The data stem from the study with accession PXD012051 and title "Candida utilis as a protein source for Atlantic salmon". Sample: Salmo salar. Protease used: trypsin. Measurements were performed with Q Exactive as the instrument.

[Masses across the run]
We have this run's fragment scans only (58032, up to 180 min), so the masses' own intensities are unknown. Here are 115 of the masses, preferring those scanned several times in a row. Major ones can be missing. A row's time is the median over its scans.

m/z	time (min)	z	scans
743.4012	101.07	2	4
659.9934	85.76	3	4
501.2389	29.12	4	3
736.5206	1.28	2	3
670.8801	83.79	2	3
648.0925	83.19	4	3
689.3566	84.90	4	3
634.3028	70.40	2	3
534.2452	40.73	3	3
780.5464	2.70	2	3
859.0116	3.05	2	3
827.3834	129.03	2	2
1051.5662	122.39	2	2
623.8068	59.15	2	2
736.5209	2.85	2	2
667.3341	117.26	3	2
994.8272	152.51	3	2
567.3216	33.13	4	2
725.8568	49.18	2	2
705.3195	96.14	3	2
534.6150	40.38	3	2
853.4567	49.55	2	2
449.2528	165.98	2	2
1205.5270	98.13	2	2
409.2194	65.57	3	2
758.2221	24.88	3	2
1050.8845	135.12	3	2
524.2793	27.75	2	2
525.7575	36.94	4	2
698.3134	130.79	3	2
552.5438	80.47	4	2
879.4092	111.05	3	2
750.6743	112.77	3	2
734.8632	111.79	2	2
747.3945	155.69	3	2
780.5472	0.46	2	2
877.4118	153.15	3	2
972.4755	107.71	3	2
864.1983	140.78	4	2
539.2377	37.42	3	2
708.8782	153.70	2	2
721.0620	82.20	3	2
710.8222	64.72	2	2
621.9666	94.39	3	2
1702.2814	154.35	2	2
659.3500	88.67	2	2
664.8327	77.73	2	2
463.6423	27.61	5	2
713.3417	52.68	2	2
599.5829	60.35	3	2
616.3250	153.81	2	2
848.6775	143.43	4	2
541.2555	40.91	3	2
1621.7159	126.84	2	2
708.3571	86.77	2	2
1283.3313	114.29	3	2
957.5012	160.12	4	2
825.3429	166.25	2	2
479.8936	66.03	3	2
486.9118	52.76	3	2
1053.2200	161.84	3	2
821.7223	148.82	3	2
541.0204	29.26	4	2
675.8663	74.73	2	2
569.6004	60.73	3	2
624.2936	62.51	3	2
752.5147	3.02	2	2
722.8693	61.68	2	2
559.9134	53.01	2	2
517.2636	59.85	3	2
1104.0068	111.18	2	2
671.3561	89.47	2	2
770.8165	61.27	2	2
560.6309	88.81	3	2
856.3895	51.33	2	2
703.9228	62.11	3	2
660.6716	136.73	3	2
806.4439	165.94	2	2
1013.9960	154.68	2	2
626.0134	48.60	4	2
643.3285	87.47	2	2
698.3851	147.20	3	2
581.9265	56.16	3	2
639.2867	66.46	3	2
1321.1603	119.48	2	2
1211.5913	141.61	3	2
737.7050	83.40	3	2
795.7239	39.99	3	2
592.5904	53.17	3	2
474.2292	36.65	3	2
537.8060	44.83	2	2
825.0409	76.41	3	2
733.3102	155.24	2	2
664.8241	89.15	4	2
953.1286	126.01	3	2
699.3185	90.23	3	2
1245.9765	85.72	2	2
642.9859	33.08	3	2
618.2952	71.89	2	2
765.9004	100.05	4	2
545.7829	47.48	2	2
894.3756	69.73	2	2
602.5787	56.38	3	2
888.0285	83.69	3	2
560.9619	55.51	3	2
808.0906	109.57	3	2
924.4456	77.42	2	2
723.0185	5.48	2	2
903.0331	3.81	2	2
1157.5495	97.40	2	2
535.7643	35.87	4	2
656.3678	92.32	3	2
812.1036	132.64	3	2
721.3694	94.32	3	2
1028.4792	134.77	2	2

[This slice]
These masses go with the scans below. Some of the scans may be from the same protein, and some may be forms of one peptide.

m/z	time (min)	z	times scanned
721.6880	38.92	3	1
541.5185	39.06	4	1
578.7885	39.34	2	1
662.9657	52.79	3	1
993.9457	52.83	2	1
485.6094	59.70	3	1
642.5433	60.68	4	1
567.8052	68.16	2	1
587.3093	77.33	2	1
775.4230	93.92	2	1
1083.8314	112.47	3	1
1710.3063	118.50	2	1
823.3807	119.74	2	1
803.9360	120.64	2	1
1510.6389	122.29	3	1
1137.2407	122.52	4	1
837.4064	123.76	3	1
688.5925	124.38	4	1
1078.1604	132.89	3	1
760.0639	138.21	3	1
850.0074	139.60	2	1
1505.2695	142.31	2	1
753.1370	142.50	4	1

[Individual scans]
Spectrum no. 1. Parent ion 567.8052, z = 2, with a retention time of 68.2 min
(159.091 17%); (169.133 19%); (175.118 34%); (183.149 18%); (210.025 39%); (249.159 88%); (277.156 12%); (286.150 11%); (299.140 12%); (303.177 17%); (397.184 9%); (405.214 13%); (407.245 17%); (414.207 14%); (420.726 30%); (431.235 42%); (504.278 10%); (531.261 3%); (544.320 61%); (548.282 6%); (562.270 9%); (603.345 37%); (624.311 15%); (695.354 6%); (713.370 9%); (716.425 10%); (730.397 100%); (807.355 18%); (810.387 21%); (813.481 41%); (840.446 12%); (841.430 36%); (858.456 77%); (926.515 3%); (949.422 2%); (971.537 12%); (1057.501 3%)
Assignment: YLQWIQQR (high, 99%)
Protein: Vitamin K-dependent protein Z (prozb, A0A1S3MXU2)
Explained peaks:
(159.091 17%) "imm W"; (169.133 19%) "n/a"; (175.118 34%) "y1"; (183.149 18%) "n/a"; (210.025 39%) "n/a"; (249.159 88%) "a2"; (277.156 12%) "b2"; (286.150 11%) "y2-NH3"; (299.140 12%) "n/a"; (303.177 17%) "y2"; (397.184 9%) "n/a"; (405.214 13%) "b3"; (407.245 17%) "n/a"; (414.207 14%) "y3-NH3"; (420.726 30%) "n/a"; (431.235 42%) "y3"; (504.278 10%) "n/a"; (531.261 3%) "n/a"; (544.320 61%) "y4"; (548.282 6%) "n/a"; (562.270 9%) "n/a"; (603.345 37%) "n/a"; (624.311 15%) "n/a"; (695.354 6%) "n/a"; (713.370 9%) "y5-NH3"; (716.425 10%) "n/a"; (730.397 100%) "y5"; (807.355 18%) "n/a"; (810.387 21%) "n/a"; (813.481 41%) "n/a"; (840.446 12%) "n/a"; (841.430 36%) "y6-NH3"; (858.456 77%) "y6"; (926.515 3%) "n/a"; (949.422 2%) "n/a"; (971.537 12%) "y7"; (1057.501 3%) "n/a"

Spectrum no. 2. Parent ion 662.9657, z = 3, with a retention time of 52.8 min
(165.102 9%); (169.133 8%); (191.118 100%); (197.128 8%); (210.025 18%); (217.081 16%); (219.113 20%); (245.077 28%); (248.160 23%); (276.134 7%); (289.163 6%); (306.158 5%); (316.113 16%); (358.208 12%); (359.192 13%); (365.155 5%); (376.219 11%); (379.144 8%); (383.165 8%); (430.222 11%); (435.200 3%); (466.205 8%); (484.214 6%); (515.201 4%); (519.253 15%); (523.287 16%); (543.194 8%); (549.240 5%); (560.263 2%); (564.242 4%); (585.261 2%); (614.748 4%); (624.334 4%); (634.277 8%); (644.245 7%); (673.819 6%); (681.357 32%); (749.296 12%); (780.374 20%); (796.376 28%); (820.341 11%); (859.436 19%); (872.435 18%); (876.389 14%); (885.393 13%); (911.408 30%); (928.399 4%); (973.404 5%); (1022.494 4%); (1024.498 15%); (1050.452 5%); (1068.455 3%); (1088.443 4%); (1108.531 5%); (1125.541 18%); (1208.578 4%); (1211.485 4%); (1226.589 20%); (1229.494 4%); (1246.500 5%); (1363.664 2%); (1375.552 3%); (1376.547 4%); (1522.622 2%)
Assignment: AFC(cam)TGSHTTLDDGTFQTK (high, 99%)
Protein: Fetuin-B isoform X1 (si:ch211-284e20.8, A0A1S3KKG9)
Explained peaks:
(165.102 9%) "n/a"; (169.133 8%) "n/a"; (191.118 100%) "a2"; (197.128 8%) "n/a"; (210.025 18%) "n/a"; (217.081 16%) "n/a"; (219.113 20%) "b2"; (245.077 28%) "n/a"; (248.160 23%) "y2"; (276.134 7%) "internal-FQ"; (289.163 6%) "n/a"; (306.158 5%) "n/a"; (316.113 16%) "n/a"; (358.208 12%) "y3-H2O"; (359.192 13%) "y3-NH3"; (365.155 5%) "n/a"; (376.219 11%) "y3"; (379.144 8%) "b3"; (383.165 8%) "internal-TGSH"; (430.222 11%) "n/a"; (435.200 3%) "n/a"; (466.205 8%) "n/a"; (484.214 6%) "n/a"; (515.201 4%) "n/a"; (519.253 15%) "n/a"; (523.287 16%) "y4"; (543.194 8%) "n/a"; (549.240 5%) "n/a"; (560.263 2%) "n/a"; (564.242 4%) "n/a"; (585.261 2%) "n/a"; (614.748 4%) "n/a"; (624.334 4%) "y5"; (634.277 8%) "n/a"; (644.245 7%) "n/a"; (673.819 6%) "y12-NH3^2"; (681.357 32%) "y6"; (749.296 12%) "n/a"; (780.374 20%) "n/a"; (796.376 28%) "y7"; (820.341 11%) "n/a"; (859.436 19%) "n/a"; (872.435 18%) "n/a"; (876.389 14%) "n/a"; (885.393 13%) "n/a"; (911.408 30%) "y8"; (928.399 4%) "n/a"; (973.404 5%) "n/a"; (1022.494 4%) "n/a"; (1024.498 15%) "y9"; (1050.452 5%) "n/a"; (1068.455 3%) "n/a"; (1088.443 4%) "n/a"; (1108.531 5%) "n/a"; (1125.541 18%) "y10"; (1208.578 4%) "y11-H2O"; (1211.485 4%) "n/a"; (1226.589 20%) "y11"; (1229.494 4%) "n/a"; (1246.500 5%) "n/a"; (1363.664 2%) "n/a"; (1375.552 3%) "n/a"; (1376.547 4%) "n/a"; (1522.622 2%) "n/a"
Likely interfering peptide: DEAIIRVENQADDTENR (3+), giving b2 245.077, y2 289.163, b3 316.113, y4 519.253, y5 634.277, y7 820.341

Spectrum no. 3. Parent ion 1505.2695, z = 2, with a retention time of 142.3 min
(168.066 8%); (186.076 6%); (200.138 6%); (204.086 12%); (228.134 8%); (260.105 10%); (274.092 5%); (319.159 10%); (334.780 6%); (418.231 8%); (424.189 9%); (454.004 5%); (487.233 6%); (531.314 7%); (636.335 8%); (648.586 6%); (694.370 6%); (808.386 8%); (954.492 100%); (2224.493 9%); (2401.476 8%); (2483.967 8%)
Assignment: NLMQIDAGLGQVVATDTSQIPYYLVGDK (fairly high, 90%)
Protein: Fish-egg lectin isoform X1 (fel, A0ABM3F1X3)
Explained peaks:
(168.066 8%) "n/a"; (186.076 6%) "n/a"; (200.138 6%) "a2"; (204.086 12%) "n/a"; (228.134 8%) "b2"; (260.105 10%) "internal-MQ"; (274.092 5%) "n/a"; (319.159 10%) "y3"; (334.780 6%) "n/a"; (418.231 8%) "y4"; (424.189 9%) "internal-PYY"; (454.004 5%) "n/a"; (487.233 6%) "b4"; (531.314 7%) "y5"; (636.335 8%) "internal-PYYLV"; (648.586 6%) "n/a"; (694.370 6%) "y6"; (808.386 8%) "n/a"; (954.492 100%) "y8"; (2224.493 9%) "n/a"; (2401.476 8%) "n/a"; (2483.967 8%) "n/a"

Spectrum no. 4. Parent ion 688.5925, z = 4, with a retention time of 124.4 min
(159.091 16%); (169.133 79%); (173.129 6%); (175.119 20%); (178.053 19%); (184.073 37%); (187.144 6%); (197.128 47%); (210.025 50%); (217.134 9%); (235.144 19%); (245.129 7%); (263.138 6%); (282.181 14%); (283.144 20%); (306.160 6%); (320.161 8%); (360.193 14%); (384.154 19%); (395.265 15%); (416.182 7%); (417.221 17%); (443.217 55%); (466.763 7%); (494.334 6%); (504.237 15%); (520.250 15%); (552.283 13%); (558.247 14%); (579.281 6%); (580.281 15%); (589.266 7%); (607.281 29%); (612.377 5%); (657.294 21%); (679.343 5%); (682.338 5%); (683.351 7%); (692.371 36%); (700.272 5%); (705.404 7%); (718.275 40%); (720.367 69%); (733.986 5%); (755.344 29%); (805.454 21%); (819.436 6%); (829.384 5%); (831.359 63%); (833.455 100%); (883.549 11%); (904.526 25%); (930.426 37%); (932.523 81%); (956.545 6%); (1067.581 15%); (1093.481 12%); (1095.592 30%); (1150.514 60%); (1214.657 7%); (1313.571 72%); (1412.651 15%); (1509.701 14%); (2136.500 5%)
Assignment: SRFESILVYFPVYGYVIC(cam)DHMR (high, 99%)
Protein: Phospholipase A1 member A (LOC106582073, A0ABM3DP81)
Explained peaks:
(159.091 16%) "n/a"; (169.133 79%) "internal-PV-CO"; (173.129 6%) "n/a"; (175.119 20%) "y1"; (178.053 19%) "n/a"; (184.073 37%) "n/a"; (187.144 6%) "n/a"; (197.128 47%) "internal-PV"; (210.025 50%) "n/a"; (217.134 9%) "internal-FP-CO"; (235.144 19%) "internal-VY-CO"; (245.129 7%) "internal-FP"; (263.138 6%) "internal-VY"; (282.181 14%) "n/a"; (283.144 20%) "n/a"; (306.160 6%) "y2"; (320.161 8%) "internal-VYG"; (360.193 14%) "internal-PVY"; (384.154 19%) "internal-YGY"; (395.265 15%) "n/a"; (416.182 7%) "y6^2"; (417.221 17%) "n/a"; (443.217 55%) "y3"; (466.763 7%) "b8^2"; (494.334 6%) "n/a"; (504.237 15%) "n/a"; (520.250 15%) "b4"; (552.283 13%) "n/a"; (558.247 14%) "y4"; (579.281 6%) "n/a"; (580.281 15%) "n/a"; (589.266 7%) "b5-H2O"; (607.281 29%) "b5"; (612.377 5%) "n/a"; (657.294 21%) "y10^2"; (679.343 5%) "internal-PVYGYV"; (682.338 5%) "n/a"; (683.351 7%) "n/a"; (692.371 36%) "a6"; (700.272 5%) "y5-H2O"; (705.404 7%) "n/a"; (718.275 40%) "y5"; (720.367 69%) "b6"; (733.986 5%) "n/a"; (755.344 29%) "y12^2"; (805.454 21%) "a7"; (819.436 6%) "n/a"; (829.384 5%) "n/a"; (831.359 63%) "y6"; (833.455 100%) "b7"; (883.549 11%) "n/a"; (904.526 25%) "a8"; (930.426 37%) "y7"; (932.523 81%) "b8"; (956.545 6%) "n/a"; (1067.581 15%) "a9"; (1093.481 12%) "y8"; (1095.592 30%) "b9"; (1150.514 60%) "y9"; (1214.657 7%) "n/a"; (1313.571 72%) "y10"; (1412.651 15%) "y11"; (1509.701 14%) "y12"; (2136.500 5%) "n/a"

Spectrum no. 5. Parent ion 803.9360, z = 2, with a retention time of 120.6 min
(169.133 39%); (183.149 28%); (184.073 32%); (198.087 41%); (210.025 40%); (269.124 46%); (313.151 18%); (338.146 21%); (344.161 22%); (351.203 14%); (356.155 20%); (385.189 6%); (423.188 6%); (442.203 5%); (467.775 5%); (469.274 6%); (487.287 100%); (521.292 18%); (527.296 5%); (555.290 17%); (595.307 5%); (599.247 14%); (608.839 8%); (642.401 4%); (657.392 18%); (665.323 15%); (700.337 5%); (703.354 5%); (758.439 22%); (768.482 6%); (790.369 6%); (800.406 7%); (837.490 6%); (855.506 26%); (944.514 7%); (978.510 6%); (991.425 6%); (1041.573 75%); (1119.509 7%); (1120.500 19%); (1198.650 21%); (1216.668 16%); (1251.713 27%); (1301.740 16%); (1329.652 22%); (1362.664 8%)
Assignment: (carb)-GPASPLPWTGLPGSVK (fairly high, 85%)
Protein: Fish-egg lectin isoform X1 (fel, A0ABM3F1X3)
Explained peaks:
(169.133 39%) "n/a"; (183.149 28%) "n/a"; (184.073 32%) "n/a"; (198.087 41%) "b2"; (210.025 40%) "n/a"; (269.124 46%) "b3"; (313.151 18%) "n/a"; (338.146 21%) "b4-H2O"; (344.161 22%) "n/a"; (351.203 14%) "n/a"; (356.155 20%) "b4"; (385.189 6%) "internal-PWT"; (423.188 6%) "n/a"; (442.203 5%) "n/a"; (467.775 5%) "n/a"; (469.274 6%) "y5-H2O"; (487.287 100%) "y5"; (521.292 18%) "y10^2"; (527.296 5%) "n/a"; (555.290 17%) "internal-PWTGL"; (595.307 5%) "n/a"; (599.247 14%) "n/a"; (608.839 8%) "n/a"; (642.401 4%) "n/a"; (657.392 18%) "y7"; (665.323 15%) "n/a"; (700.337 5%) "n/a"; (703.354 5%) "n/a"; (758.439 22%) "y8"; (768.482 6%) "n/a"; (790.369 6%) "n/a"; (800.406 7%) "n/a"; (837.490 6%) "n/a"; (855.506 26%) "n/a"; (944.514 7%) "y9"; (978.510 6%) "n/a"; (991.425 6%) "n/a"; (1041.573 75%) "y10"; (1119.509 7%) "n/a"; (1120.500 19%) "n/a"; (1198.650 21%) "n/a"; (1216.668 16%) "n/a"; (1251.713 27%) "y12"; (1301.740 16%) "n/a"; (1329.652 22%) "n/a"; (1362.664 8%) "n/a"

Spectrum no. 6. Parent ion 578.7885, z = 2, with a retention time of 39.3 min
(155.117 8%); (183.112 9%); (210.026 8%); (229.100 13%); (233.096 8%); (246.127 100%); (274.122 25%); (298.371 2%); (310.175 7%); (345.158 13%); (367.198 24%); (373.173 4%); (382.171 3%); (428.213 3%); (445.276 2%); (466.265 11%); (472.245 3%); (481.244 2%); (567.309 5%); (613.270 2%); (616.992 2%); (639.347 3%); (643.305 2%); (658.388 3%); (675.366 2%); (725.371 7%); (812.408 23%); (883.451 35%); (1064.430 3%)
Assignment: C(cam)LASSATVGYK (high, 99%)
Protein: Fish-egg lectin isoform X1 (fel, A0ABM3F1X3)
Explained peaks:
(155.117 8%) "n/a"; (183.112 9%) "n/a"; (210.026 8%) "n/a"; (229.100 13%) "n/a"; (233.096 8%) "n/a"; (246.127 100%) "a2"; (274.122 25%) "b2"; (298.371 2%) "n/a"; (310.175 7%) "y2"; (345.158 13%) "b3"; (367.198 24%) "y3"; (373.173 4%) "n/a"; (382.171 3%) "n/a"; (428.213 3%) "n/a"; (445.276 2%) "n/a"; (466.265 11%) "y4"; (472.245 3%) "n/a"; (481.244 2%) "n/a"; (567.309 5%) "y5"; (613.270 2%) "n/a"; (616.992 2%) "n/a"; (639.347 3%) "n/a"; (643.305 2%) "n/a"; (658.388 3%) "n/a"; (675.366 2%) "n/a"; (725.371 7%) "y7"; (812.408 23%) "y8"; (883.451 35%) "y9"; (1064.430 3%) "n/a"

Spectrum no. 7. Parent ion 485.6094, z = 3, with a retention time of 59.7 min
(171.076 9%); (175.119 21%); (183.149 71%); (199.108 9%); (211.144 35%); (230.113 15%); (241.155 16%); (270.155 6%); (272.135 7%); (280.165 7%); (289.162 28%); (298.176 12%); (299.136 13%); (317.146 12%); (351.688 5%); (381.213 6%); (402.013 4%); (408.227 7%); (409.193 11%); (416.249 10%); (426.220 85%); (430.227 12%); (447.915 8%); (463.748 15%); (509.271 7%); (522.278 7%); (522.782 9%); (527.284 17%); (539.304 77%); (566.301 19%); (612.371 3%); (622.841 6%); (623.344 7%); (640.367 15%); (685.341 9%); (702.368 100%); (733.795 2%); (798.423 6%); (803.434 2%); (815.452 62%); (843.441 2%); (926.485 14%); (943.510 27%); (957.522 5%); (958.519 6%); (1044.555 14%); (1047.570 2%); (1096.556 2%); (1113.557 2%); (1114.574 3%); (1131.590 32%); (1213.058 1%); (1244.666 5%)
Assignment: IPLSTQLYIHNR (high, 99%)
Protein: Vitamin K-dependent protein Z (prozb, A0A1S3MXU2)
Explained peaks:
(171.076 9%) "n/a"; (175.119 21%) "y1"; (183.149 71%) "a2"; (199.108 9%) "n/a"; (211.144 35%) "b2"; (230.113 15%) "internal-TQ"; (241.155 16%) "n/a"; (270.155 6%) "y4^2"; (272.135 7%) "y2-NH3"; (280.165 7%) "internal-PLS-H2O"; (289.162 28%) "y2"; (298.176 12%) "internal-PLS"; (299.136 13%) "internal-STQ-H2O"; (317.146 12%) "internal-STQ"; (351.688 5%) "y5^2"; (381.213 6%) "n/a"; (402.013 4%) "n/a"; (408.227 7%) "y6^2"; (409.193 11%) "y3-NH3"; (416.249 10%) "n/a"; (426.220 85%) "y3"; (430.227 12%) "internal-LSTQ"; (447.915 8%) "y11^3"; (463.748 15%) "y7-NH3^2"; (509.271 7%) "n/a"; (522.278 7%) "y4-NH3"; (522.782 9%) "y8^2"; (527.284 17%) "internal-PLSTQ"; (539.304 77%) "y4"; (566.301 19%) "y9^2"; (612.371 3%) "a6"; (622.841 6%) "y10^2"; (623.344 7%) "b6-NH3"; (640.367 15%) "b6"; (685.341 9%) "y5-NH3"; (702.368 100%) "y5"; (733.795 2%) "n/a"; (798.423 6%) "y6-NH3"; (803.434 2%) "n/a"; (815.452 62%) "y6"; (843.441 2%) "n/a"; (926.485 14%) "y7-NH3"; (943.510 27%) "y7"; (957.522 5%) "n/a"; (958.519 6%) "n/a"; (1044.555 14%) "y8"; (1047.570 2%) "n/a"; (1096.556 2%) "n/a"; (1113.557 2%) "n/a"; (1114.574 3%) "n/a"; (1131.590 32%) "y9"; (1213.058 1%) "n/a"; (1244.666 5%) "y10"

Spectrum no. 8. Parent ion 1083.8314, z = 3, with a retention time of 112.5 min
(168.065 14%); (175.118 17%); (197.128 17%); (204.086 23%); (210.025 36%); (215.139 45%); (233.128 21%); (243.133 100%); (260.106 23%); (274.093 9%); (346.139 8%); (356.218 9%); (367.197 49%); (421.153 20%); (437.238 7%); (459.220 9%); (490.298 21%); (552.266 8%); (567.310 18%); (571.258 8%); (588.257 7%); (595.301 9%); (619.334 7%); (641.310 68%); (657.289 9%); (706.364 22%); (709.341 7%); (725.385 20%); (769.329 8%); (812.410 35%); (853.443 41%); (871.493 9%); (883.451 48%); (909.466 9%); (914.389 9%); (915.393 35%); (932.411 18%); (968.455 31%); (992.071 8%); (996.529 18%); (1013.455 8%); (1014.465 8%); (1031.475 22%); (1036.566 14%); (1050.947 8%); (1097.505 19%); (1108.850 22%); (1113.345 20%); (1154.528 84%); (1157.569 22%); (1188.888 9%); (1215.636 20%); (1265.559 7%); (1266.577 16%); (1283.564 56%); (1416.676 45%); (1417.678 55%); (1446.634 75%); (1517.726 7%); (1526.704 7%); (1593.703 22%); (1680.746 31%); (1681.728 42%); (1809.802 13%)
Compared with scan 6, the neutral mass is about 2092.91 Da heavier. Recurring here: scan 6's y3, y5, y7, y8 and y9.
Assignment: QLDAGGDQFVVGANMNDTPYC(cam)LASSATVGYK (fairly high, 90%)
Protein: Fish-egg lectin isoform X1 (fel, A0ABM3F1X3)
Explained peaks:
(168.065 14%) "n/a"; (175.118 17%) "n/a"; (197.128 17%) "n/a"; (204.086 23%) "n/a"; (210.025 36%) "n/a"; (215.139 45%) "n/a"; (233.128 21%) "n/a"; (243.133 100%) "n/a"; (260.106 23%) "n/a"; (274.093 9%) "n/a"; (346.139 8%) "n/a"; (356.218 9%) "n/a"; (367.197 49%) "y3"; (421.153 20%) "internal-PYC(cam)"; (437.238 7%) "n/a"; (459.220 9%) "n/a"; (490.298 21%) "n/a"; (552.266 8%) "n/a"; (567.310 18%) "y5"; (571.258 8%) "n/a"; (588.257 7%) "n/a"; (595.301 9%) "n/a"; (619.334 7%) "n/a"; (641.310 68%) "n/a"; (657.289 9%) "b7"; (706.364 22%) "n/a"; (709.341 7%) "n/a"; (725.385 20%) "y7"; (769.329 8%) "n/a"; (812.410 35%) "y8"; (853.443 41%) "n/a"; (871.493 9%) "n/a"; (883.451 48%) "y9"; (909.466 9%) "n/a"; (914.389 9%) "b9-H2O"; (915.393 35%) "b9-NH3"; (932.411 18%) "b9"; (968.455 31%) "n/a"; (992.071 8%) "n/a"; (996.529 18%) "y10"; (1013.455 8%) "b10-H2O"; (1014.465 8%) "b10-NH3"; (1031.475 22%) "b10"; (1036.566 14%) "n/a"; (1050.947 8%) "n/a"; (1097.505 19%) "n/a"; (1108.850 22%) "n/a"; (1113.345 20%) "n/a"; (1154.528 84%) "n/a"; (1157.569 22%) "n/a"; (1188.888 9%) "n/a"; (1215.636 20%) "n/a"; (1265.559 7%) "n/a"; (1266.577 16%) "n/a"; (1283.564 56%) "n/a"; (1416.676 45%) "y13"; (1417.678 55%) "y13 M+1"; (1446.634 75%) "n/a"; (1517.726 7%) "y14"; (1526.704 7%) "n/a"; (1593.703 22%) "n/a"; (1680.746 31%) "n/a"; (1681.728 42%) "n/a"; (1809.802 13%) "n/a"

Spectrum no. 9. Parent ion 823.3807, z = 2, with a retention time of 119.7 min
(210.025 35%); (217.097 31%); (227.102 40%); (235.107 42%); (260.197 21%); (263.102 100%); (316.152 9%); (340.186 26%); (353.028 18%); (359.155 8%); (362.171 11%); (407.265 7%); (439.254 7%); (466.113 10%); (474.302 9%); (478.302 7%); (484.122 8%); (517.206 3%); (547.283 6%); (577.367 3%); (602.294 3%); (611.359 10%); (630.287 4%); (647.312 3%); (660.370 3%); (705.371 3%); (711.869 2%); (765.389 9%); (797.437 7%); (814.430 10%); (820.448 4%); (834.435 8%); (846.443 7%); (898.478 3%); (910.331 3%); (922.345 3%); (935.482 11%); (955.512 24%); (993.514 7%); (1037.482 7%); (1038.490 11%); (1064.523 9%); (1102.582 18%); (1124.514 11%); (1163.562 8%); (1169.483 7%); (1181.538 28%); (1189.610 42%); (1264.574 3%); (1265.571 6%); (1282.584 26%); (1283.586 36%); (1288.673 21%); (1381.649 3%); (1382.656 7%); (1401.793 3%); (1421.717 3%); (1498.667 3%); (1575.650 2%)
Assignment: no reliable match

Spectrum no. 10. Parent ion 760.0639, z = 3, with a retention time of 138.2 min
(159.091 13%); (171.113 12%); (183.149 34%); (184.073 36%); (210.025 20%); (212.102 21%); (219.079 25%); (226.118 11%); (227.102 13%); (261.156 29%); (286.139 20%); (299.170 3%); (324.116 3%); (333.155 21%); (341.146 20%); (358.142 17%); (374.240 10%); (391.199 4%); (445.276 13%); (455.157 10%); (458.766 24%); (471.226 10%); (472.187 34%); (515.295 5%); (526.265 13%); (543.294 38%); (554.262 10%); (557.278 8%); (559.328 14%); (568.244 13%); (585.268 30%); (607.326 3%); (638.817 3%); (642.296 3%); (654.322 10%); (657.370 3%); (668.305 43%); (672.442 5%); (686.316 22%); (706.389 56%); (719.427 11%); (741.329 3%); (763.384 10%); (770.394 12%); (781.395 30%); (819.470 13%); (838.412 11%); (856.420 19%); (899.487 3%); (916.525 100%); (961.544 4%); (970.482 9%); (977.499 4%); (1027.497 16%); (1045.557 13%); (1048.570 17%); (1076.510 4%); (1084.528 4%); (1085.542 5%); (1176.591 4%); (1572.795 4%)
Assignment: no reliable match

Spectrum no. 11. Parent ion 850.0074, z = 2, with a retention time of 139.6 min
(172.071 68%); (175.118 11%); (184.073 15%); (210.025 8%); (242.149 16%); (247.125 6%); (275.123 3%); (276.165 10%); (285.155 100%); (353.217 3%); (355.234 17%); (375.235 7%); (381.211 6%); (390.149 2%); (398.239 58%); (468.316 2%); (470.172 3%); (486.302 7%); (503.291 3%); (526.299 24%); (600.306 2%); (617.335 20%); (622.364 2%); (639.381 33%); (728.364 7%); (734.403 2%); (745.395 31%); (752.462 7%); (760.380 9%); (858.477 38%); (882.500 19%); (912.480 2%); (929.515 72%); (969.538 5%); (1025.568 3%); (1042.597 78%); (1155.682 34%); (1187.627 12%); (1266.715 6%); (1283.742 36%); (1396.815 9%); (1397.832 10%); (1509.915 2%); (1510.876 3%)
Assignment: GGLGLLAVKRAC(cam)LLTR at M+1 (very low, 25%); or AAVLLQVLERTELNK at M+2 (very low, 25%)
Explained peaks (first sequence):
(172.071 68%) "n/a"; (175.118 11%) "y1"; (184.073 15%) "n/a"; (210.025 8%) "n/a"; (242.149 16%) "n/a"; (247.125 6%) "n/a"; (275.123 3%) "n/a"; (276.165 10%) "y2"; (285.155 100%) "b4"; (353.217 3%) "n/a"; (355.234 17%) "internal-GLLA"; (375.235 7%) "n/a"; (381.211 6%) "n/a"; (390.149 2%) "n/a"; (398.239 58%) "b5"; (468.316 2%) "n/a"; (470.172 3%) "n/a"; (486.302 7%) "n/a"; (503.291 3%) "n/a"; (526.299 24%) "n/a"; (600.306 2%) "n/a"; (617.335 20%) "n/a"; (622.364 2%) "n/a"; (639.381 33%) "n/a"; (728.364 7%) "n/a"; (734.403 2%) "n/a"; (745.395 31%) "n/a"; (752.462 7%) "n/a"; (760.380 9%) "n/a"; (858.477 38%) "n/a"; (882.500 19%) "n/a"; (912.480 2%) "n/a"; (929.515 72%) "n/a"; (969.538 5%) "n/a"; (1025.568 3%) "n/a"; (1042.597 78%) "n/a"; (1155.682 34%) "n/a"; (1187.627 12%) "n/a"; (1266.715 6%) "n/a"; (1283.742 36%) "y11-NH3"; (1396.815 9%) "n/a"; (1397.832 10%) "n/a"; (1509.915 2%) "n/a"; (1510.876 3%) "n/a"

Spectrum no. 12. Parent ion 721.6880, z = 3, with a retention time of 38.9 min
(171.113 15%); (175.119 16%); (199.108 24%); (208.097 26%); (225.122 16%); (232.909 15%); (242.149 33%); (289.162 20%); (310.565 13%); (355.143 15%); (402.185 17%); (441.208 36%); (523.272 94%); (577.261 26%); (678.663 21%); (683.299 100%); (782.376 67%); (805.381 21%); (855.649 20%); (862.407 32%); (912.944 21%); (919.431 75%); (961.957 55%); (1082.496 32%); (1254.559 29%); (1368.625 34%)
Assignment: LQPTNQINTAYHVC(cam)PHNR (high, 99%)
Protein: a variant or close relative of Vitamin K-dependent protein Z (prozb, A0A1S3MXU2)
Explained peaks:
(171.113 15%) "internal-PT-CO"; (175.119 16%) "y1"; (199.108 24%) "internal-PT"; (208.097 26%) "n/a"; (225.122 16%) "b2-NH3"; (232.909 15%) "n/a"; (242.149 33%) "b2"; (289.162 20%) "y2"; (310.565 13%) "n/a"; (355.143 15%) "n/a"; (402.185 17%) "n/a"; (441.208 36%) "internal-QPTN"; (523.272 94%) "y4"; (577.261 26%) "y9^2"; (678.663 21%) "n/a"; (683.299 100%) "y5"; (782.376 67%) "y6"; (805.381 21%) "y13^2"; (855.649 20%) "n/a"; (862.407 32%) "y14^2"; (912.944 21%) "y15^2"; (919.431 75%) "y7"; (961.957 55%) "n/a"; (1082.496 32%) "y8"; (1254.559 29%) "y10"; (1368.625 34%) "y11"

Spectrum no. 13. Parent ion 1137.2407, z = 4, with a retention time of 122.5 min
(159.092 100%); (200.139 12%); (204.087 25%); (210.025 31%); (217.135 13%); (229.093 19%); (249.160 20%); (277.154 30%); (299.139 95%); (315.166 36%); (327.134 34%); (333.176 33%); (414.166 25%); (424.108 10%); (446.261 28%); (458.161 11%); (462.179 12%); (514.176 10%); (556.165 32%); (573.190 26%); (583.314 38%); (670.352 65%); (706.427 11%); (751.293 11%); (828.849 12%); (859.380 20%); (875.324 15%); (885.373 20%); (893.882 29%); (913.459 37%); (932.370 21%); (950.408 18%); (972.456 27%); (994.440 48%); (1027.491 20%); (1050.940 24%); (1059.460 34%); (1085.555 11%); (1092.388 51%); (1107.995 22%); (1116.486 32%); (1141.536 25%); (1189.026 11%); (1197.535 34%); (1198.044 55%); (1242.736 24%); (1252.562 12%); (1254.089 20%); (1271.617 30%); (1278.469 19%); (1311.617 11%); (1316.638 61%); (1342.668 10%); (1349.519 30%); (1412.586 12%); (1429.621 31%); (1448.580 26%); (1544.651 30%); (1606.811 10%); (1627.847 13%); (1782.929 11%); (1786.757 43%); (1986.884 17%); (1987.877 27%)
Assignment: YYSC(cam)GPFGC(cam)W(ox)AVNNNDDIYLMSLNQDC(cam)QNNGWSHIEGK at M+3 (low, 50%); or YYSC(cam)GPFGC(cam)WAVNNNDDIYLM(ox)SLNQDC(cam)QNNGWSHIEGK at M+3 (very low, 30%)
Protein: Fish-egg lectin isoform X1 (fel, A0ABM3F1X3), if the peptide is right
Explained peaks (first sequence):
(159.092 100%) "imm W"; (200.139 12%) "n/a"; (204.087 25%) "n/a"; (210.025 31%) "n/a"; (217.135 13%) "n/a"; (229.093 19%) "internal-NN"; (249.160 20%) "internal-IY-CO"; (277.154 30%) "internal-IY"; (299.139 95%) "a2"; (315.166 36%) "y3-H2O"; (327.134 34%) "b2"; (333.176 33%) "y3"; (414.166 25%) "b3"; (424.108 10%) "n/a"; (446.261 28%) "y4"; (458.161 11%) "internal-NNND"; (462.179 12%) "internal-C(cam)GPF"; (514.176 10%) "n/a"; (556.165 32%) "n/a"; (573.190 26%) "n/a"; (583.314 38%) "y5"; (670.352 65%) "y6"; (706.427 11%) "n/a"; (751.293 11%) "n/a"; (828.849 12%) "n/a"; (859.380 20%) "n/a"; (875.324 15%) "n/a"; (885.373 20%) "y15-NH3^2"; (893.882 29%) "y15^2"; (913.459 37%) "y8"; (932.370 21%) "b8"; (950.408 18%) "n/a"; (972.456 27%) "n/a"; (994.440 48%) "n/a"; (1027.491 20%) "y9"; (1050.940 24%) "y18-NH3^2"; (1059.460 34%) "y18^2"; (1085.555 11%) "n/a"; (1092.388 51%) "b9"; (1107.995 22%) "n/a"; (1116.486 32%) "n/a"; (1141.536 25%) "y10"; (1189.026 11%) "y20-NH3^2"; (1197.535 34%) "y20^2"; (1198.044 55%) "y20^2 M+1"; (1242.736 24%) "n/a"; (1252.562 12%) "y11-NH3"; (1254.089 20%) "y21^2"; (1271.617 30%) "n/a"; (1278.469 19%) "n/a"; (1311.617 11%) "n/a"; (1316.638 61%) "n/a"; (1342.668 10%) "n/a"; (1349.519 30%) "n/a"; (1412.586 12%) "y12-NH3"; (1429.621 31%) "y12"; (1448.580 26%) "n/a"; (1544.651 30%) "y13"; (1606.811 10%) "n/a"; (1627.847 13%) "n/a"; (1782.929 11%) "n/a"; (1786.757 43%) "y15"; (1986.884 17%) "y17"; (1987.877 27%) "y17 M+1"

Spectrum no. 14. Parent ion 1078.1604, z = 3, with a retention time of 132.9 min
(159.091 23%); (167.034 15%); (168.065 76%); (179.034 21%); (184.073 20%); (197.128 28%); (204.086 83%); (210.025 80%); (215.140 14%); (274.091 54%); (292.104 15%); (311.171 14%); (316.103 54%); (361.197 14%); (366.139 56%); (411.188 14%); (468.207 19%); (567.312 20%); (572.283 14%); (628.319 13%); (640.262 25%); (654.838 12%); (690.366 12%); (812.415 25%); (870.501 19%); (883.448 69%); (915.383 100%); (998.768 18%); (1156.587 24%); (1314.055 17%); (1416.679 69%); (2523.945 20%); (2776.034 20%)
Relative to scan 8, this peptide measures about 17.01 Da lighter. Shared peaks include that scan's y5, y8, y9 and y13. Moved by the same mass: scan 8's b7 to 640.262, b9 to 915.383.
Assignment: (pyro)-QLDAGGDQFVVGANMNDTPYC(cam)LASSATVGYK (fairly high, 90%)
Protein: Fish-egg lectin isoform X1 (fel, A0ABM3F1X3)
Explained peaks:
(159.091 23%) "n/a"; (167.034 15%) "n/a"; (168.065 76%) "n/a"; (179.034 21%) "n/a"; (184.073 20%) "n/a"; (197.128 28%) "a2"; (204.086 83%) "n/a"; (210.025 80%) "n/a"; (215.140 14%) "n/a"; (274.091 54%) "n/a"; (292.104 15%) "n/a"; (311.171 14%) "n/a"; (316.103 54%) "n/a"; (361.197 14%) "n/a"; (366.139 56%) "n/a"; (411.188 14%) "b4"; (468.207 19%) "b5"; (567.312 20%) "y5"; (572.283 14%) "n/a"; (628.319 13%) "n/a"; (640.262 25%) "b7"; (654.838 12%) "n/a"; (690.366 12%) "n/a"; (812.415 25%) "y8"; (870.501 19%) "n/a"; (883.448 69%) "y9"; (915.383 100%) "b9"; (998.768 18%) "n/a"; (1156.587 24%) "n/a"; (1314.055 17%) "n/a"; (1416.679 69%) "y13"; (2523.945 20%) "n/a"; (2776.034 20%) "n/a"

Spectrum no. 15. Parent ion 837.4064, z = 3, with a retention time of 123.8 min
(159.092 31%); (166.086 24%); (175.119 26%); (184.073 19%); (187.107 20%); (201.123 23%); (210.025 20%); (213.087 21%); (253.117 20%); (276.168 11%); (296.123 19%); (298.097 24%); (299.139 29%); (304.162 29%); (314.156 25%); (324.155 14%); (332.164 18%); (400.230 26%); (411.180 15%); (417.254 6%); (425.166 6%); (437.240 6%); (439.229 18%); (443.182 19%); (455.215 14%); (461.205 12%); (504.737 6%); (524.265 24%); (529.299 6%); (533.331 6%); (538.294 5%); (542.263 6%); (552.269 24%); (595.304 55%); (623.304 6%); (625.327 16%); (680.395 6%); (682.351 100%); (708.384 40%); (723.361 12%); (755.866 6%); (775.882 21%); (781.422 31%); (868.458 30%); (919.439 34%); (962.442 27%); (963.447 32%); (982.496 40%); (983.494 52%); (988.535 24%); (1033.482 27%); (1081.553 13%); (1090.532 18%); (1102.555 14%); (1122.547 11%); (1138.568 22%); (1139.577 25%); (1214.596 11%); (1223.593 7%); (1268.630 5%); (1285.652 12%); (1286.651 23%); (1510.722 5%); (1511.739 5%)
Assignment: LSMIEVATDGSVFGVNSVGSVYTR + a sodium ion in place of a proton (+21.982 Da) (site open) (fairly high, 90%)
Protein: Fish-egg lectin isoform X1 (fel, A0ABM3F1X3)
Explained peaks:
(159.092 31%) "n/a"; (166.086 24%) "n/a"; (175.119 26%) "y1"; (184.073 19%) "n/a"; (187.107 20%) "n/a"; (201.123 23%) "b2"; (210.025 20%) "n/a"; (213.087 21%) "n/a"; (253.117 20%) "n/a"; (276.168 11%) "y2"; (296.123 19%) "n/a"; (298.097 24%) "n/a"; (299.139 29%) "n/a"; (304.162 29%) "y5-H2O^2"; (314.156 25%) "b3-H2O"; (324.155 14%) "n/a"; (332.164 18%) "b3"; (400.230 26%) "n/a"; (411.180 15%) "n/a"; (417.254 6%) "n/a"; (425.166 6%) "n/a"; (437.240 6%) "n/a"; (439.229 18%) "y3"; (443.182 19%) "n/a"; (455.215 14%) "n/a"; (461.205 12%) "internal-SMIE"; (504.737 6%) "n/a"; (524.265 24%) "n/a"; (529.299 6%) "n/a"; (533.331 6%) "n/a"; (538.294 5%) "y4"; (542.263 6%) "n/a"; (552.269 24%) "n/a"; (595.304 55%) "n/a"; (623.304 6%) "n/a"; (625.327 16%) "y5"; (680.395 6%) "n/a"; (682.351 100%) "y6"; (708.384 40%) "n/a"; (723.361 12%) "n/a"; (755.866 6%) "n/a"; (775.882 21%) "n/a"; (781.422 31%) "y7"; (868.458 30%) "y8"; (919.439 34%) "y18^2"; (962.442 27%) "n/a"; (963.447 32%) "n/a"; (982.496 40%) "y9"; (983.494 52%) "n/a"; (988.535 24%) "n/a"; (1033.482 27%) "y20^2"; (1081.553 13%) "y10"; (1090.532 18%) "n/a"; (1102.555 14%) "n/a"; (1122.547 11%) "n/a"; (1138.568 22%) "n/a"; (1139.577 25%) "n/a"; (1214.596 11%) "n/a"; (1223.593 7%) "n/a"; (1268.630 5%) "y12-NH3"; (1285.652 12%) "y12"; (1286.651 23%) "n/a"; (1510.722 5%) "b15-H2O"; (1511.739 5%) "y15-NH3"

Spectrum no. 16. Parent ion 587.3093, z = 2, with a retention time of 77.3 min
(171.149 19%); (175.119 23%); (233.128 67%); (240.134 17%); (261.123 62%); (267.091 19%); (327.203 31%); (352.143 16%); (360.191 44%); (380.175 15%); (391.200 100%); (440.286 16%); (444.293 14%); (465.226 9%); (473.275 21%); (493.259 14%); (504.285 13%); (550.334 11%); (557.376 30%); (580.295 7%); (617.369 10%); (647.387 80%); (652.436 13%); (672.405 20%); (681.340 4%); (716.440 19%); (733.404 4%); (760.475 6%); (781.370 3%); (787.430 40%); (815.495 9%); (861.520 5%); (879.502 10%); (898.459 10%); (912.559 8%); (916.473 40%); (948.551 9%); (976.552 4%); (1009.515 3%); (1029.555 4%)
Assignment: GSLEDDLAVVR (high, 99%)
Protein: a variant or close relative of Vitamin K-dependent protein Z (prozb, A0A1S3MXU2)
Explained peaks:
(171.149 19%) "n/a"; (175.119 23%) "y1"; (233.128 67%) "n/a"; (240.134 17%) "b3-H2O"; (261.123 62%) "n/a"; (267.091 19%) "n/a"; (327.203 31%) "n/a"; (352.143 16%) "n/a"; (360.191 44%) "n/a"; (380.175 15%) "n/a"; (391.200 100%) "n/a"; (440.286 16%) "n/a"; (444.293 14%) "y4"; (465.226 9%) "n/a"; (473.275 21%) "n/a"; (493.259 14%) "n/a"; (504.285 13%) "n/a"; (550.334 11%) "n/a"; (557.376 30%) "y5"; (580.295 7%) "n/a"; (617.369 10%) "n/a"; (647.387 80%) "n/a"; (652.436 13%) "n/a"; (672.405 20%) "y6"; (681.340 4%) "n/a"; (716.440 19%) "n/a"; (733.404 4%) "n/a"; (760.475 6%) "n/a"; (781.370 3%) "n/a"; (787.430 40%) "y7"; (815.495 9%) "n/a"; (861.520 5%) "n/a"; (879.502 10%) "n/a"; (898.459 10%) "y8-H2O"; (912.559 8%) "n/a"; (916.473 40%) "y8"; (948.551 9%) "n/a"; (976.552 4%) "n/a"; (1009.515 3%) "n/a"; (1029.555 4%) "y9"
Likely interfering peptide: VVPYVIIPM(ox)K (2+), giving y3 391.200, y4 504.285, y5 617.369, y6 716.440, y7 879.502, y8 976.552

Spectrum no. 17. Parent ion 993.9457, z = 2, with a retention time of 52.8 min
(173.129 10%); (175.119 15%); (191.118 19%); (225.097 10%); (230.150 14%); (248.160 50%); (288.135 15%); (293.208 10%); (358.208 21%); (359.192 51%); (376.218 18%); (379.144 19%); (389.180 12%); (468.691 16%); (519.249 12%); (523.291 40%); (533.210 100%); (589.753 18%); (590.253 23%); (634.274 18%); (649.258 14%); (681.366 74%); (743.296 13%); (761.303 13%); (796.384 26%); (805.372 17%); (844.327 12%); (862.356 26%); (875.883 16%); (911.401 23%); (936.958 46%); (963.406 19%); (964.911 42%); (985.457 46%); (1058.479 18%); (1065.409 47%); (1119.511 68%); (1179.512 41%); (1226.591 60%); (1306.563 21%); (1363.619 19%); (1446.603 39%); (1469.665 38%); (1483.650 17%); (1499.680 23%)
The same neutral mass as scan 2, at another charge and at about the same time. Recurring here: scan 2's b3, y2, y3, y4, y6, y7, y8 and y11.
Assignment: AFC(cam)TGSHTTLDDGTFQTK (high, 99%)
Protein: Fetuin-B isoform X1 (si:ch211-284e20.8, A0A1S3KKG9)
Explained peaks:
(173.129 10%) "n/a"; (175.119 15%) "n/a"; (191.118 19%) "a2"; (225.097 10%) "internal-SH"; (230.150 14%) "y2-H2O"; (248.160 50%) "y2"; (288.135 15%) "n/a"; (293.208 10%) "n/a"; (358.208 21%) "y3-H2O"; (359.192 51%) "y3-NH3"; (376.218 18%) "y3"; (379.144 19%) "b3"; (389.180 12%) "n/a"; (468.691 16%) "n/a"; (519.249 12%) "n/a"; (523.291 40%) "y4"; (533.210 100%) "n/a"; (589.753 18%) "n/a"; (590.253 23%) "n/a"; (634.274 18%) "n/a"; (649.258 14%) "n/a"; (681.366 74%) "y6"; (743.296 13%) "b7-H2O"; (761.303 13%) "b7"; (796.384 26%) "y7"; (805.372 17%) "n/a"; (844.327 12%) "b8-H2O"; (862.356 26%) "b8"; (875.883 16%) "y16-H2O^2"; (911.401 23%) "y8"; (936.958 46%) "n/a"; (963.406 19%) "b9"; (964.911 42%) "n/a"; (985.457 46%) "n/a"; (1058.479 18%) "b10-H2O"; (1065.409 47%) "n/a"; (1119.511 68%) "n/a"; (1179.512 41%) "n/a"; (1226.591 60%) "y11"; (1306.563 21%) "n/a"; (1363.619 19%) "n/a"; (1446.603 39%) "b14-H2O"; (1469.665 38%) "n/a"; (1483.650 17%) "n/a"; (1499.680 23%) "n/a"

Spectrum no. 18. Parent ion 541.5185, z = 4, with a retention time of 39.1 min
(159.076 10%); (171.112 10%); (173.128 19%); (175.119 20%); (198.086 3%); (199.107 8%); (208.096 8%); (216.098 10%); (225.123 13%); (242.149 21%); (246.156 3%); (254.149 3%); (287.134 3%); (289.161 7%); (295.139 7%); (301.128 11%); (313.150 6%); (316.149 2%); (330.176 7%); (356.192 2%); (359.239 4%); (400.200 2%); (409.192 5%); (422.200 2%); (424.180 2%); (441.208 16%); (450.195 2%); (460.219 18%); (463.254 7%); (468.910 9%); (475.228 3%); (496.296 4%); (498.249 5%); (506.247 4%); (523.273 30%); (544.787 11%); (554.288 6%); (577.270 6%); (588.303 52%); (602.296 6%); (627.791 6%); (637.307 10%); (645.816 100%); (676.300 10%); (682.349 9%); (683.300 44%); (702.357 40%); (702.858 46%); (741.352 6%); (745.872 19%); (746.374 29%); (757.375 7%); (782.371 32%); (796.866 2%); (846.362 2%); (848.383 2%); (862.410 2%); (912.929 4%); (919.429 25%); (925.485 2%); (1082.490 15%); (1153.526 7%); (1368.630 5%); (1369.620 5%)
The same neutral mass as scan 12, in a different charge state and at about the same time. Shared peaks include that scan's y5, y6, y7, y8, y9^2, y11, y14^2 and y15^2.
Assignment: LQPTNQINTAYHVC(cam)PHNR (high, 99%)
Protein: a variant or close relative of Vitamin K-dependent protein Z (prozb, A0A1S3MXU2)
Explained peaks:
(159.076 10%) "n/a"; (171.112 10%) "n/a"; (173.128 19%) "n/a"; (175.119 20%) "y1"; (198.086 3%) "n/a"; (199.107 8%) "n/a"; (208.096 8%) "n/a"; (216.098 10%) "n/a"; (225.123 13%) "b2-NH3"; (242.149 21%) "b2"; (246.156 3%) "n/a"; (254.149 3%) "n/a"; (287.134 3%) "internal-NTA"; (289.161 7%) "y2"; (295.139 7%) "internal-PTN-H2O"; (301.128 11%) "n/a"; (313.150 6%) "internal-PTN"; (316.149 2%) "n/a"; (330.176 7%) "n/a"; (356.192 2%) "internal-NQI"; (359.239 4%) "n/a"; (400.200 2%) "internal-YHV"; (409.192 5%) "y3-NH3"; (422.200 2%) "n/a"; (424.180 2%) "n/a"; (441.208 16%) "internal-QPTN"; (450.195 2%) "internal-NTAY"; (460.219 18%) "y7^2"; (463.254 7%) "n/a"; (468.910 9%) "n/a"; (475.228 3%) "n/a"; (496.296 4%) "n/a"; (498.249 5%) "n/a"; (506.247 4%) "y4-NH3"; (523.273 30%) "y4"; (544.787 11%) "n/a"; (554.288 6%) "b5"; (577.270 6%) "y9^2"; (588.303 52%) "n/a"; (602.296 6%) "n/a"; (627.791 6%) "y10^2"; (637.307 10%) "n/a"; (645.816 100%) "n/a"; (676.300 10%) "y11-NH3^2"; (682.349 9%) "b6"; (683.300 44%) "y5"; (702.357 40%) "n/a"; (702.858 46%) "n/a"; (741.352 6%) "y12^2"; (745.872 19%) "n/a"; (746.374 29%) "n/a"; (757.375 7%) "n/a"; (782.371 32%) "y6"; (796.866 2%) "y13-NH3^2"; (846.362 2%) "n/a"; (848.383 2%) "n/a"; (862.410 2%) "y14^2"; (912.929 4%) "y15^2"; (919.429 25%) "y7"; (925.485 2%) "n/a"; (1082.490 15%) "y8"; (1153.526 7%) "y9"; (1368.630 5%) "y11"; (1369.620 5%) "n/a"

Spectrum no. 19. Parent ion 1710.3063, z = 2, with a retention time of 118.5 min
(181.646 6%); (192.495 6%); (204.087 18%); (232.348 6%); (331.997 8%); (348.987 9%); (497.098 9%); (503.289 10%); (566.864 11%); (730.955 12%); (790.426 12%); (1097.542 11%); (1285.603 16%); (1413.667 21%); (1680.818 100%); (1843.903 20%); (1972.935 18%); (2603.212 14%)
Assignment: WNEQGGNSLTDFVQYPAVQTSGSYMGVSQLR (low, 60%)
Protein: LOW QUALITY PROTEIN: uncharacterized protein (LOC106601675, A0ABM3EK03), if the peptide is right
Explained peaks:
(181.646 6%) "n/a"; (192.495 6%) "n/a"; (204.087 18%) "n/a"; (232.348 6%) "n/a"; (331.997 8%) "n/a"; (348.987 9%) "n/a"; (497.098 9%) "n/a"; (503.289 10%) "y4"; (566.864 11%) "n/a"; (730.955 12%) "n/a"; (790.426 12%) "y7"; (1097.542 11%) "y10"; (1285.603 16%) "y12"; (1413.667 21%) "y13"; (1680.818 100%) "y16"; (1843.903 20%) "y17"; (1972.935 18%) "n/a"; (2603.212 14%) "n/a"

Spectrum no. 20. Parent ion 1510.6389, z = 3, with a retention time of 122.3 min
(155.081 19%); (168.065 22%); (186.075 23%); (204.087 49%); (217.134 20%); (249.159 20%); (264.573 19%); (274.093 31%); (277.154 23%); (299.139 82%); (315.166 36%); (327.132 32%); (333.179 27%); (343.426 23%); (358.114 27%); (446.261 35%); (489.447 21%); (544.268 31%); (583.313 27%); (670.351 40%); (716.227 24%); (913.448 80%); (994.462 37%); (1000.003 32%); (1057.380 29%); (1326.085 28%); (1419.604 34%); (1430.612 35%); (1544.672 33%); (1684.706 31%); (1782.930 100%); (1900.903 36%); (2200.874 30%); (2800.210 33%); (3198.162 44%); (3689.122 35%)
Assignment: YYSC(cam)GPFGC(cam)WAVNNNDDIYLMSLNQDC(cam)QNN(deam)GWSHIEGK at M+2 (low, 50%)
Protein: Fish-egg lectin isoform X1 (fel, A0ABM3F1X3), if the peptide is right
Explained peaks:
(155.081 19%) "n/a"; (168.065 22%) "n/a"; (186.075 23%) "n/a"; (204.087 49%) "n/a"; (217.134 20%) "n/a"; (249.159 20%) "n/a"; (264.573 19%) "n/a"; (274.093 31%) "n/a"; (277.154 23%) "n/a"; (299.139 82%) "a2"; (315.166 36%) "y3-H2O"; (327.132 32%) "b2"; (333.179 27%) "y3"; (343.426 23%) "n/a"; (358.114 27%) "n/a"; (446.261 35%) "y4"; (489.447 21%) "n/a"; (544.268 31%) "n/a"; (583.313 27%) "y5"; (670.351 40%) "y6"; (716.227 24%) "n/a"; (913.448 80%) "y8"; (994.462 37%) "n/a"; (1000.003 32%) "n/a"; (1057.380 29%) "n/a"; (1326.085 28%) "n/a"; (1419.604 34%) "n/a"; (1430.612 35%) "y12"; (1544.672 33%) "n/a"; (1684.706 31%) "n/a"; (1782.930 100%) "n/a"; (1900.903 36%) "n/a"; (2200.874 30%) "n/a"; (2800.210 33%) "n/a"; (3198.162 44%) "n/a"; (3689.122 35%) "n/a"

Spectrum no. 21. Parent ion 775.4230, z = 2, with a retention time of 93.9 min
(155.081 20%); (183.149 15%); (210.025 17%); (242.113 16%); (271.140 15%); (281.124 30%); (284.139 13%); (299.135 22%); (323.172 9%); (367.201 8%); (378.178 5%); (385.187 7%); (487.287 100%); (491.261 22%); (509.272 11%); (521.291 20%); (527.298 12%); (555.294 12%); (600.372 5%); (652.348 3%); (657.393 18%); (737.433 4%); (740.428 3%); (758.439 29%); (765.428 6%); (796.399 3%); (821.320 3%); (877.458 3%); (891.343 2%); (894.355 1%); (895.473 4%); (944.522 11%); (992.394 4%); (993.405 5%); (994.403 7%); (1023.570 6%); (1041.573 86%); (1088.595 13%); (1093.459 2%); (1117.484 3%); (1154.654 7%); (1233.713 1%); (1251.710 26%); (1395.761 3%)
Assignment: GPGSPLPWTGLPGSVK (high, 99%)
Protein: a variant or close relative of Fish-egg lectin isoform X1 (fel, A0ABM3F1X3)
Explained peaks:
(155.081 20%) "b2"; (183.149 15%) "n/a"; (210.025 17%) "n/a"; (242.113 16%) "internal-PGS"; (271.140 15%) "a4"; (281.124 30%) "b4-H2O"; (284.139 13%) "internal-PW"; (299.135 22%) "b4"; (323.172 9%) "n/a"; (367.201 8%) "n/a"; (378.178 5%) "b5-H2O"; (385.187 7%) "internal-PWT"; (487.287 100%) "y5"; (491.261 22%) "b6-H2O"; (509.272 11%) "b6"; (521.291 20%) "y10^2"; (527.298 12%) "n/a"; (555.294 12%) "internal-PWTGL"; (600.372 5%) "y6"; (652.348 3%) "internal-PLPWTG"; (657.393 18%) "y7"; (737.433 4%) "n/a"; (740.428 3%) "y8-H2O"; (758.439 29%) "y8"; (765.428 6%) "n/a"; (796.399 3%) "n/a"; (821.320 3%) "n/a"; (877.458 3%) "n/a"; (891.343 2%) "n/a"; (894.355 1%) "n/a"; (895.473 4%) "n/a"; (944.522 11%) "y9"; (992.394 4%) "n/a"; (993.405 5%) "n/a"; (994.403 7%) "n/a"; (1023.570 6%) "y10-H2O"; (1041.573 86%) "y10"; (1088.595 13%) "n/a"; (1093.459 2%) "n/a"; (1117.484 3%) "n/a"; (1154.654 7%) "y11"; (1233.713 1%) "n/a"; (1251.710 26%) "y12"; (1395.761 3%) "y14"

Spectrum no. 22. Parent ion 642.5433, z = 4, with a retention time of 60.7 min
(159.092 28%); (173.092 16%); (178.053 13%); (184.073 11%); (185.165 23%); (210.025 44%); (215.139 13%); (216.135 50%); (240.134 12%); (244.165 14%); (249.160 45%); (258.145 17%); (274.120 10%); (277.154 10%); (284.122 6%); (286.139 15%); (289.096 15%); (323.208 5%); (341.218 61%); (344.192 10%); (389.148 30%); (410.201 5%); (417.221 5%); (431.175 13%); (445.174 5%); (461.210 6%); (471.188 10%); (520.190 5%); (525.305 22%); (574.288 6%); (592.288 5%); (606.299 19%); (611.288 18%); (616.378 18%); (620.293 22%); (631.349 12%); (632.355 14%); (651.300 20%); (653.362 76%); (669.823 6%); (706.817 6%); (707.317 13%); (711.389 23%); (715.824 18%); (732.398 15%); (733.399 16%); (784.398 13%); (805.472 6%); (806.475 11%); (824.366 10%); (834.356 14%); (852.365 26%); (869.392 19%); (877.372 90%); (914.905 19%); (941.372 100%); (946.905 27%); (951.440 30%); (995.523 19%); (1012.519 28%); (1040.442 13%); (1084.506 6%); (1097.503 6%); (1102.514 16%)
Assignment: DGITASKPEGTGWSHVPMC(cam)MQM(ox)K at M+3 (very low, 15%); or DGITASKPEGTGWSHVPMC(cam)M(ox)QMK at M+3 (very low, 10%); or DGITASKPEGTGWSHVPM(ox)C(cam)MQMK at M+3 (very low, 5%)
Protein: Fish-egg lectin isoform X1 (fel, A0ABM3F1X3), if the peptide is right
Explained peaks (first sequence):
(159.092 28%) "imm W"; (173.092 16%) "n/a"; (178.053 13%) "n/a"; (184.073 11%) "n/a"; (185.165 23%) "n/a"; (210.025 44%) "n/a"; (215.139 13%) "n/a"; (216.135 50%) "n/a"; (240.134 12%) "n/a"; (244.165 14%) "n/a"; (249.160 45%) "n/a"; (258.145 17%) "a3"; (274.120 10%) "n/a"; (277.154 10%) "n/a"; (284.122 6%) "n/a"; (286.139 15%) "b3"; (289.096 15%) "n/a"; (323.208 5%) "n/a"; (341.218 61%) "n/a"; (344.192 10%) "n/a"; (389.148 30%) "n/a"; (410.201 5%) "n/a"; (417.221 5%) "n/a"; (431.175 13%) "n/a"; (445.174 5%) "n/a"; (461.210 6%) "n/a"; (471.188 10%) "y7^2"; (520.190 5%) "n/a"; (525.305 22%) "n/a"; (574.288 6%) "b17^3"; (592.288 5%) "n/a"; (606.299 19%) "n/a"; (611.288 18%) "n/a"; (616.378 18%) "n/a"; (620.293 22%) "n/a"; (631.349 12%) "n/a"; (632.355 14%) "n/a"; (651.300 20%) "n/a"; (653.362 76%) "n/a"; (669.823 6%) "n/a"; (706.817 6%) "n/a"; (707.317 13%) "n/a"; (711.389 23%) "n/a"; (715.824 18%) "n/a"; (732.398 15%) "n/a"; (733.399 16%) "n/a"; (784.398 13%) "n/a"; (805.472 6%) "n/a"; (806.475 11%) "n/a"; (824.366 10%) "n/a"; (834.356 14%) "n/a"; (852.365 26%) "n/a"; (869.392 19%) "n/a"; (877.372 90%) "y7-CH4SO"; (914.905 19%) "n/a"; (941.372 100%) "y7"; (946.905 27%) "n/a"; (951.440 30%) "n/a"; (995.523 19%) "n/a"; (1012.519 28%) "n/a"; (1040.442 13%) "y8"; (1084.506 6%) "n/a"; (1097.503 6%) "b12-NH3"; (1102.514 16%) "n/a"

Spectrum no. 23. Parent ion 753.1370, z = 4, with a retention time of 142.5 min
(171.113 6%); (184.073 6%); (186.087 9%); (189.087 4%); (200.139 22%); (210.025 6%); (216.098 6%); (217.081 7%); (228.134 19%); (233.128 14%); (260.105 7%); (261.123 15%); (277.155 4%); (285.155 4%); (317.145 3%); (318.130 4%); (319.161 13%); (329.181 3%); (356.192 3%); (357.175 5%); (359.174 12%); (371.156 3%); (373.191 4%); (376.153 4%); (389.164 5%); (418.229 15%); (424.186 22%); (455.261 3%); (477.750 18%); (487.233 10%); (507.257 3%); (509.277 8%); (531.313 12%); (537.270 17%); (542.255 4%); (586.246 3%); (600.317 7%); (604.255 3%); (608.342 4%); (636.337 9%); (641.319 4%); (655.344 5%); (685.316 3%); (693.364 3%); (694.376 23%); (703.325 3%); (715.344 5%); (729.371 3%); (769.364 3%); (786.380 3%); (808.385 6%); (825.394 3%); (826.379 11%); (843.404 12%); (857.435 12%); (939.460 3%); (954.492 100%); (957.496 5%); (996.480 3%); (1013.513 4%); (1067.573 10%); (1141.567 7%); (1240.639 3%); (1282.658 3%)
Same neutral mass as scan 3, in a different charge state and at about the same time. Recurring here: that scan's b2, b4, y3, y4, y5, y6 and y8.
Assignment: NLMQIDAGLGQVVATDTSQIPYYLVGDK (high, 99%)
Protein: Fish-egg lectin isoform X1 (fel, A0ABM3F1X3)
Explained peaks:
(171.113 6%) "internal-GL"; (184.073 6%) "n/a"; (186.087 9%) "internal-GQ"; (189.087 4%) "internal-TS"; (200.139 22%) "a2"; (210.025 6%) "n/a"; (216.098 6%) "internal-SQ"; (217.081 7%) "internal-TD"; (228.134 19%) "b2"; (233.128 14%) "internal-PY-CO"; (260.105 7%) "internal-MQ"; (261.123 15%) "internal-PY"; (277.155 4%) "internal-YL"; (285.155 4%) "internal-GQV"; (317.145 3%) "internal-TSQ"; (318.130 4%) "internal-TDT"; (319.161 13%) "y3"; (329.181 3%) "internal-SQI"; (356.192 3%) "internal-GLGQ"; (357.175 5%) "internal-QID"; (359.174 12%) "b3"; (371.156 3%) "n/a"; (373.191 4%) "internal-LMQ"; (376.153 4%) "n/a"; (389.164 5%) "internal-ATDT"; (418.229 15%) "y4"; (424.186 22%) "internal-PYY"; (455.261 3%) "n/a"; (477.750 18%) "y8^2"; (487.233 10%) "b4"; (507.257 3%) "n/a"; (509.277 8%) "n/a"; (531.313 12%) "y5"; (537.270 17%) "internal-IPYY"; (542.255 4%) "n/a"; (586.246 3%) "n/a"; (600.317 7%) "b5"; (604.255 3%) "n/a"; (608.342 4%) "n/a"; (636.337 9%) "internal-PYYLV"; (641.319 4%) "n/a"; (655.344 5%) "n/a"; (685.316 3%) "n/a"; (693.364 3%) "internal-PYYLVG"; (694.376 23%) "y6"; (703.325 3%) "n/a"; (715.344 5%) "b6"; (729.371 3%) "n/a"; (769.364 3%) "n/a"; (786.380 3%) "b7"; (808.385 6%) "n/a"; (825.394 3%) "b8-H2O"; (826.379 11%) "b8-NH3"; (843.404 12%) "b8"; (857.435 12%) "y7"; (939.460 3%) "b9-NH3"; (954.492 100%) "y8"; (957.496 5%) "n/a"; (996.480 3%) "b10-NH3"; (1013.513 4%) "b10"; (1067.573 10%) "y9"; (1141.567 7%) "b11"; (1240.639 3%) "b12"; (1282.658 3%) "y11"

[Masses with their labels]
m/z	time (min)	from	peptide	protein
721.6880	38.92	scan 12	LQPTNQINTAYHVC(cam)PHNR	a variant or close relative of prozb
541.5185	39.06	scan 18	LQPTNQINTAYHVC(cam)PHNR	a variant or close relative of prozb
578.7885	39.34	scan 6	C(cam)LASSATVGYK	fel
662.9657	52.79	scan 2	AFC(cam)TGSHTTLDDGTFQTK	si:ch211-284e20.8
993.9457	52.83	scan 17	AFC(cam)TGSHTTLDDGTFQTK	si:ch211-284e20.8
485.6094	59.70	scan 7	IPLSTQLYIHNR	prozb
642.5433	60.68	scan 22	DGITASKPEGTGWSHVPMC(cam)MQM(ox)K at M+3 (only a guess)	fel, if the peptide is right
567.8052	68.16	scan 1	YLQWIQQR	prozb
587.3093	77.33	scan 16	GSLEDDLAVVR	a variant or close relative of prozb
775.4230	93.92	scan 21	GPGSPLPWTGLPGSVK	a variant or close relative of fel
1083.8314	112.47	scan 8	QLDAGGDQFVVGANMNDTPYC(cam)LASSATVGYK	fel
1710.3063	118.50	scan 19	WNEQGGNSLTDFVQYPAVQTSGSYMGVSQLR (uncertain)	LOW QUALITY PROTEIN: uncharacterized protein (A0ABM3EK03), if the peptide is right
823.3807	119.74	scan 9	unknown	-
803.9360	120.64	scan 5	(carb)-GPASPLPWTGLPGSVK	fel
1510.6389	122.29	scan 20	YYSC(cam)GPFGC(cam)WAVNNNDDIYLMSLNQDC(cam)QNN(deam)GWSHIEGK at M+2 (uncertain)	fel, if the peptide is right
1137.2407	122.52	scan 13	YYSC(cam)GPFGC(cam)W(ox)AVNNNDDIYLMSLNQDC(cam)QNNGWSHIEGK at M+3 (only a guess)	fel, if the peptide is right
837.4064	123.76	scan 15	LSMIEVATDGSVFGVNSVGSVYTR with a sodium ion in place of a proton (+21.982 Da); the site is not settled	fel
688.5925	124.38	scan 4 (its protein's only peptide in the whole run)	SRFESILVYFPVYGYVIC(cam)DHMR	Phospholipase A1 member A (A0ABM3DP81) (rests on one peptide)
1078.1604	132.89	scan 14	(pyro)-QLDAGGDQFVVGANMNDTPYC(cam)LASSATVGYK	fel
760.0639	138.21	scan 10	unknown	-
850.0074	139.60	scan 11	GGLGLLAVKRAC(cam)LLTR at M+1 (only a guess)	-
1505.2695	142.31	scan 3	NLMQIDAGLGQVVATDTSQIPYYLVGDK	fel
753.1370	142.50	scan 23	NLMQIDAGLGQVVATDTSQIPYYLVGDK	fel

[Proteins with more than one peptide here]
- Scans 1, 7, 12, 16 and 18: 4 peptides of Vitamin K-dependent protein Z (prozb, A0A1S3MXU2) or of its close relatives.
- Scans 3, 5, 6, 8, 14, 15, 21 and 23: 6 peptides of Fish-egg lectin isoform X1 (fel, A0ABM3F1X3) or of its close relatives. Scans 13, 20 and 22 may belong here too.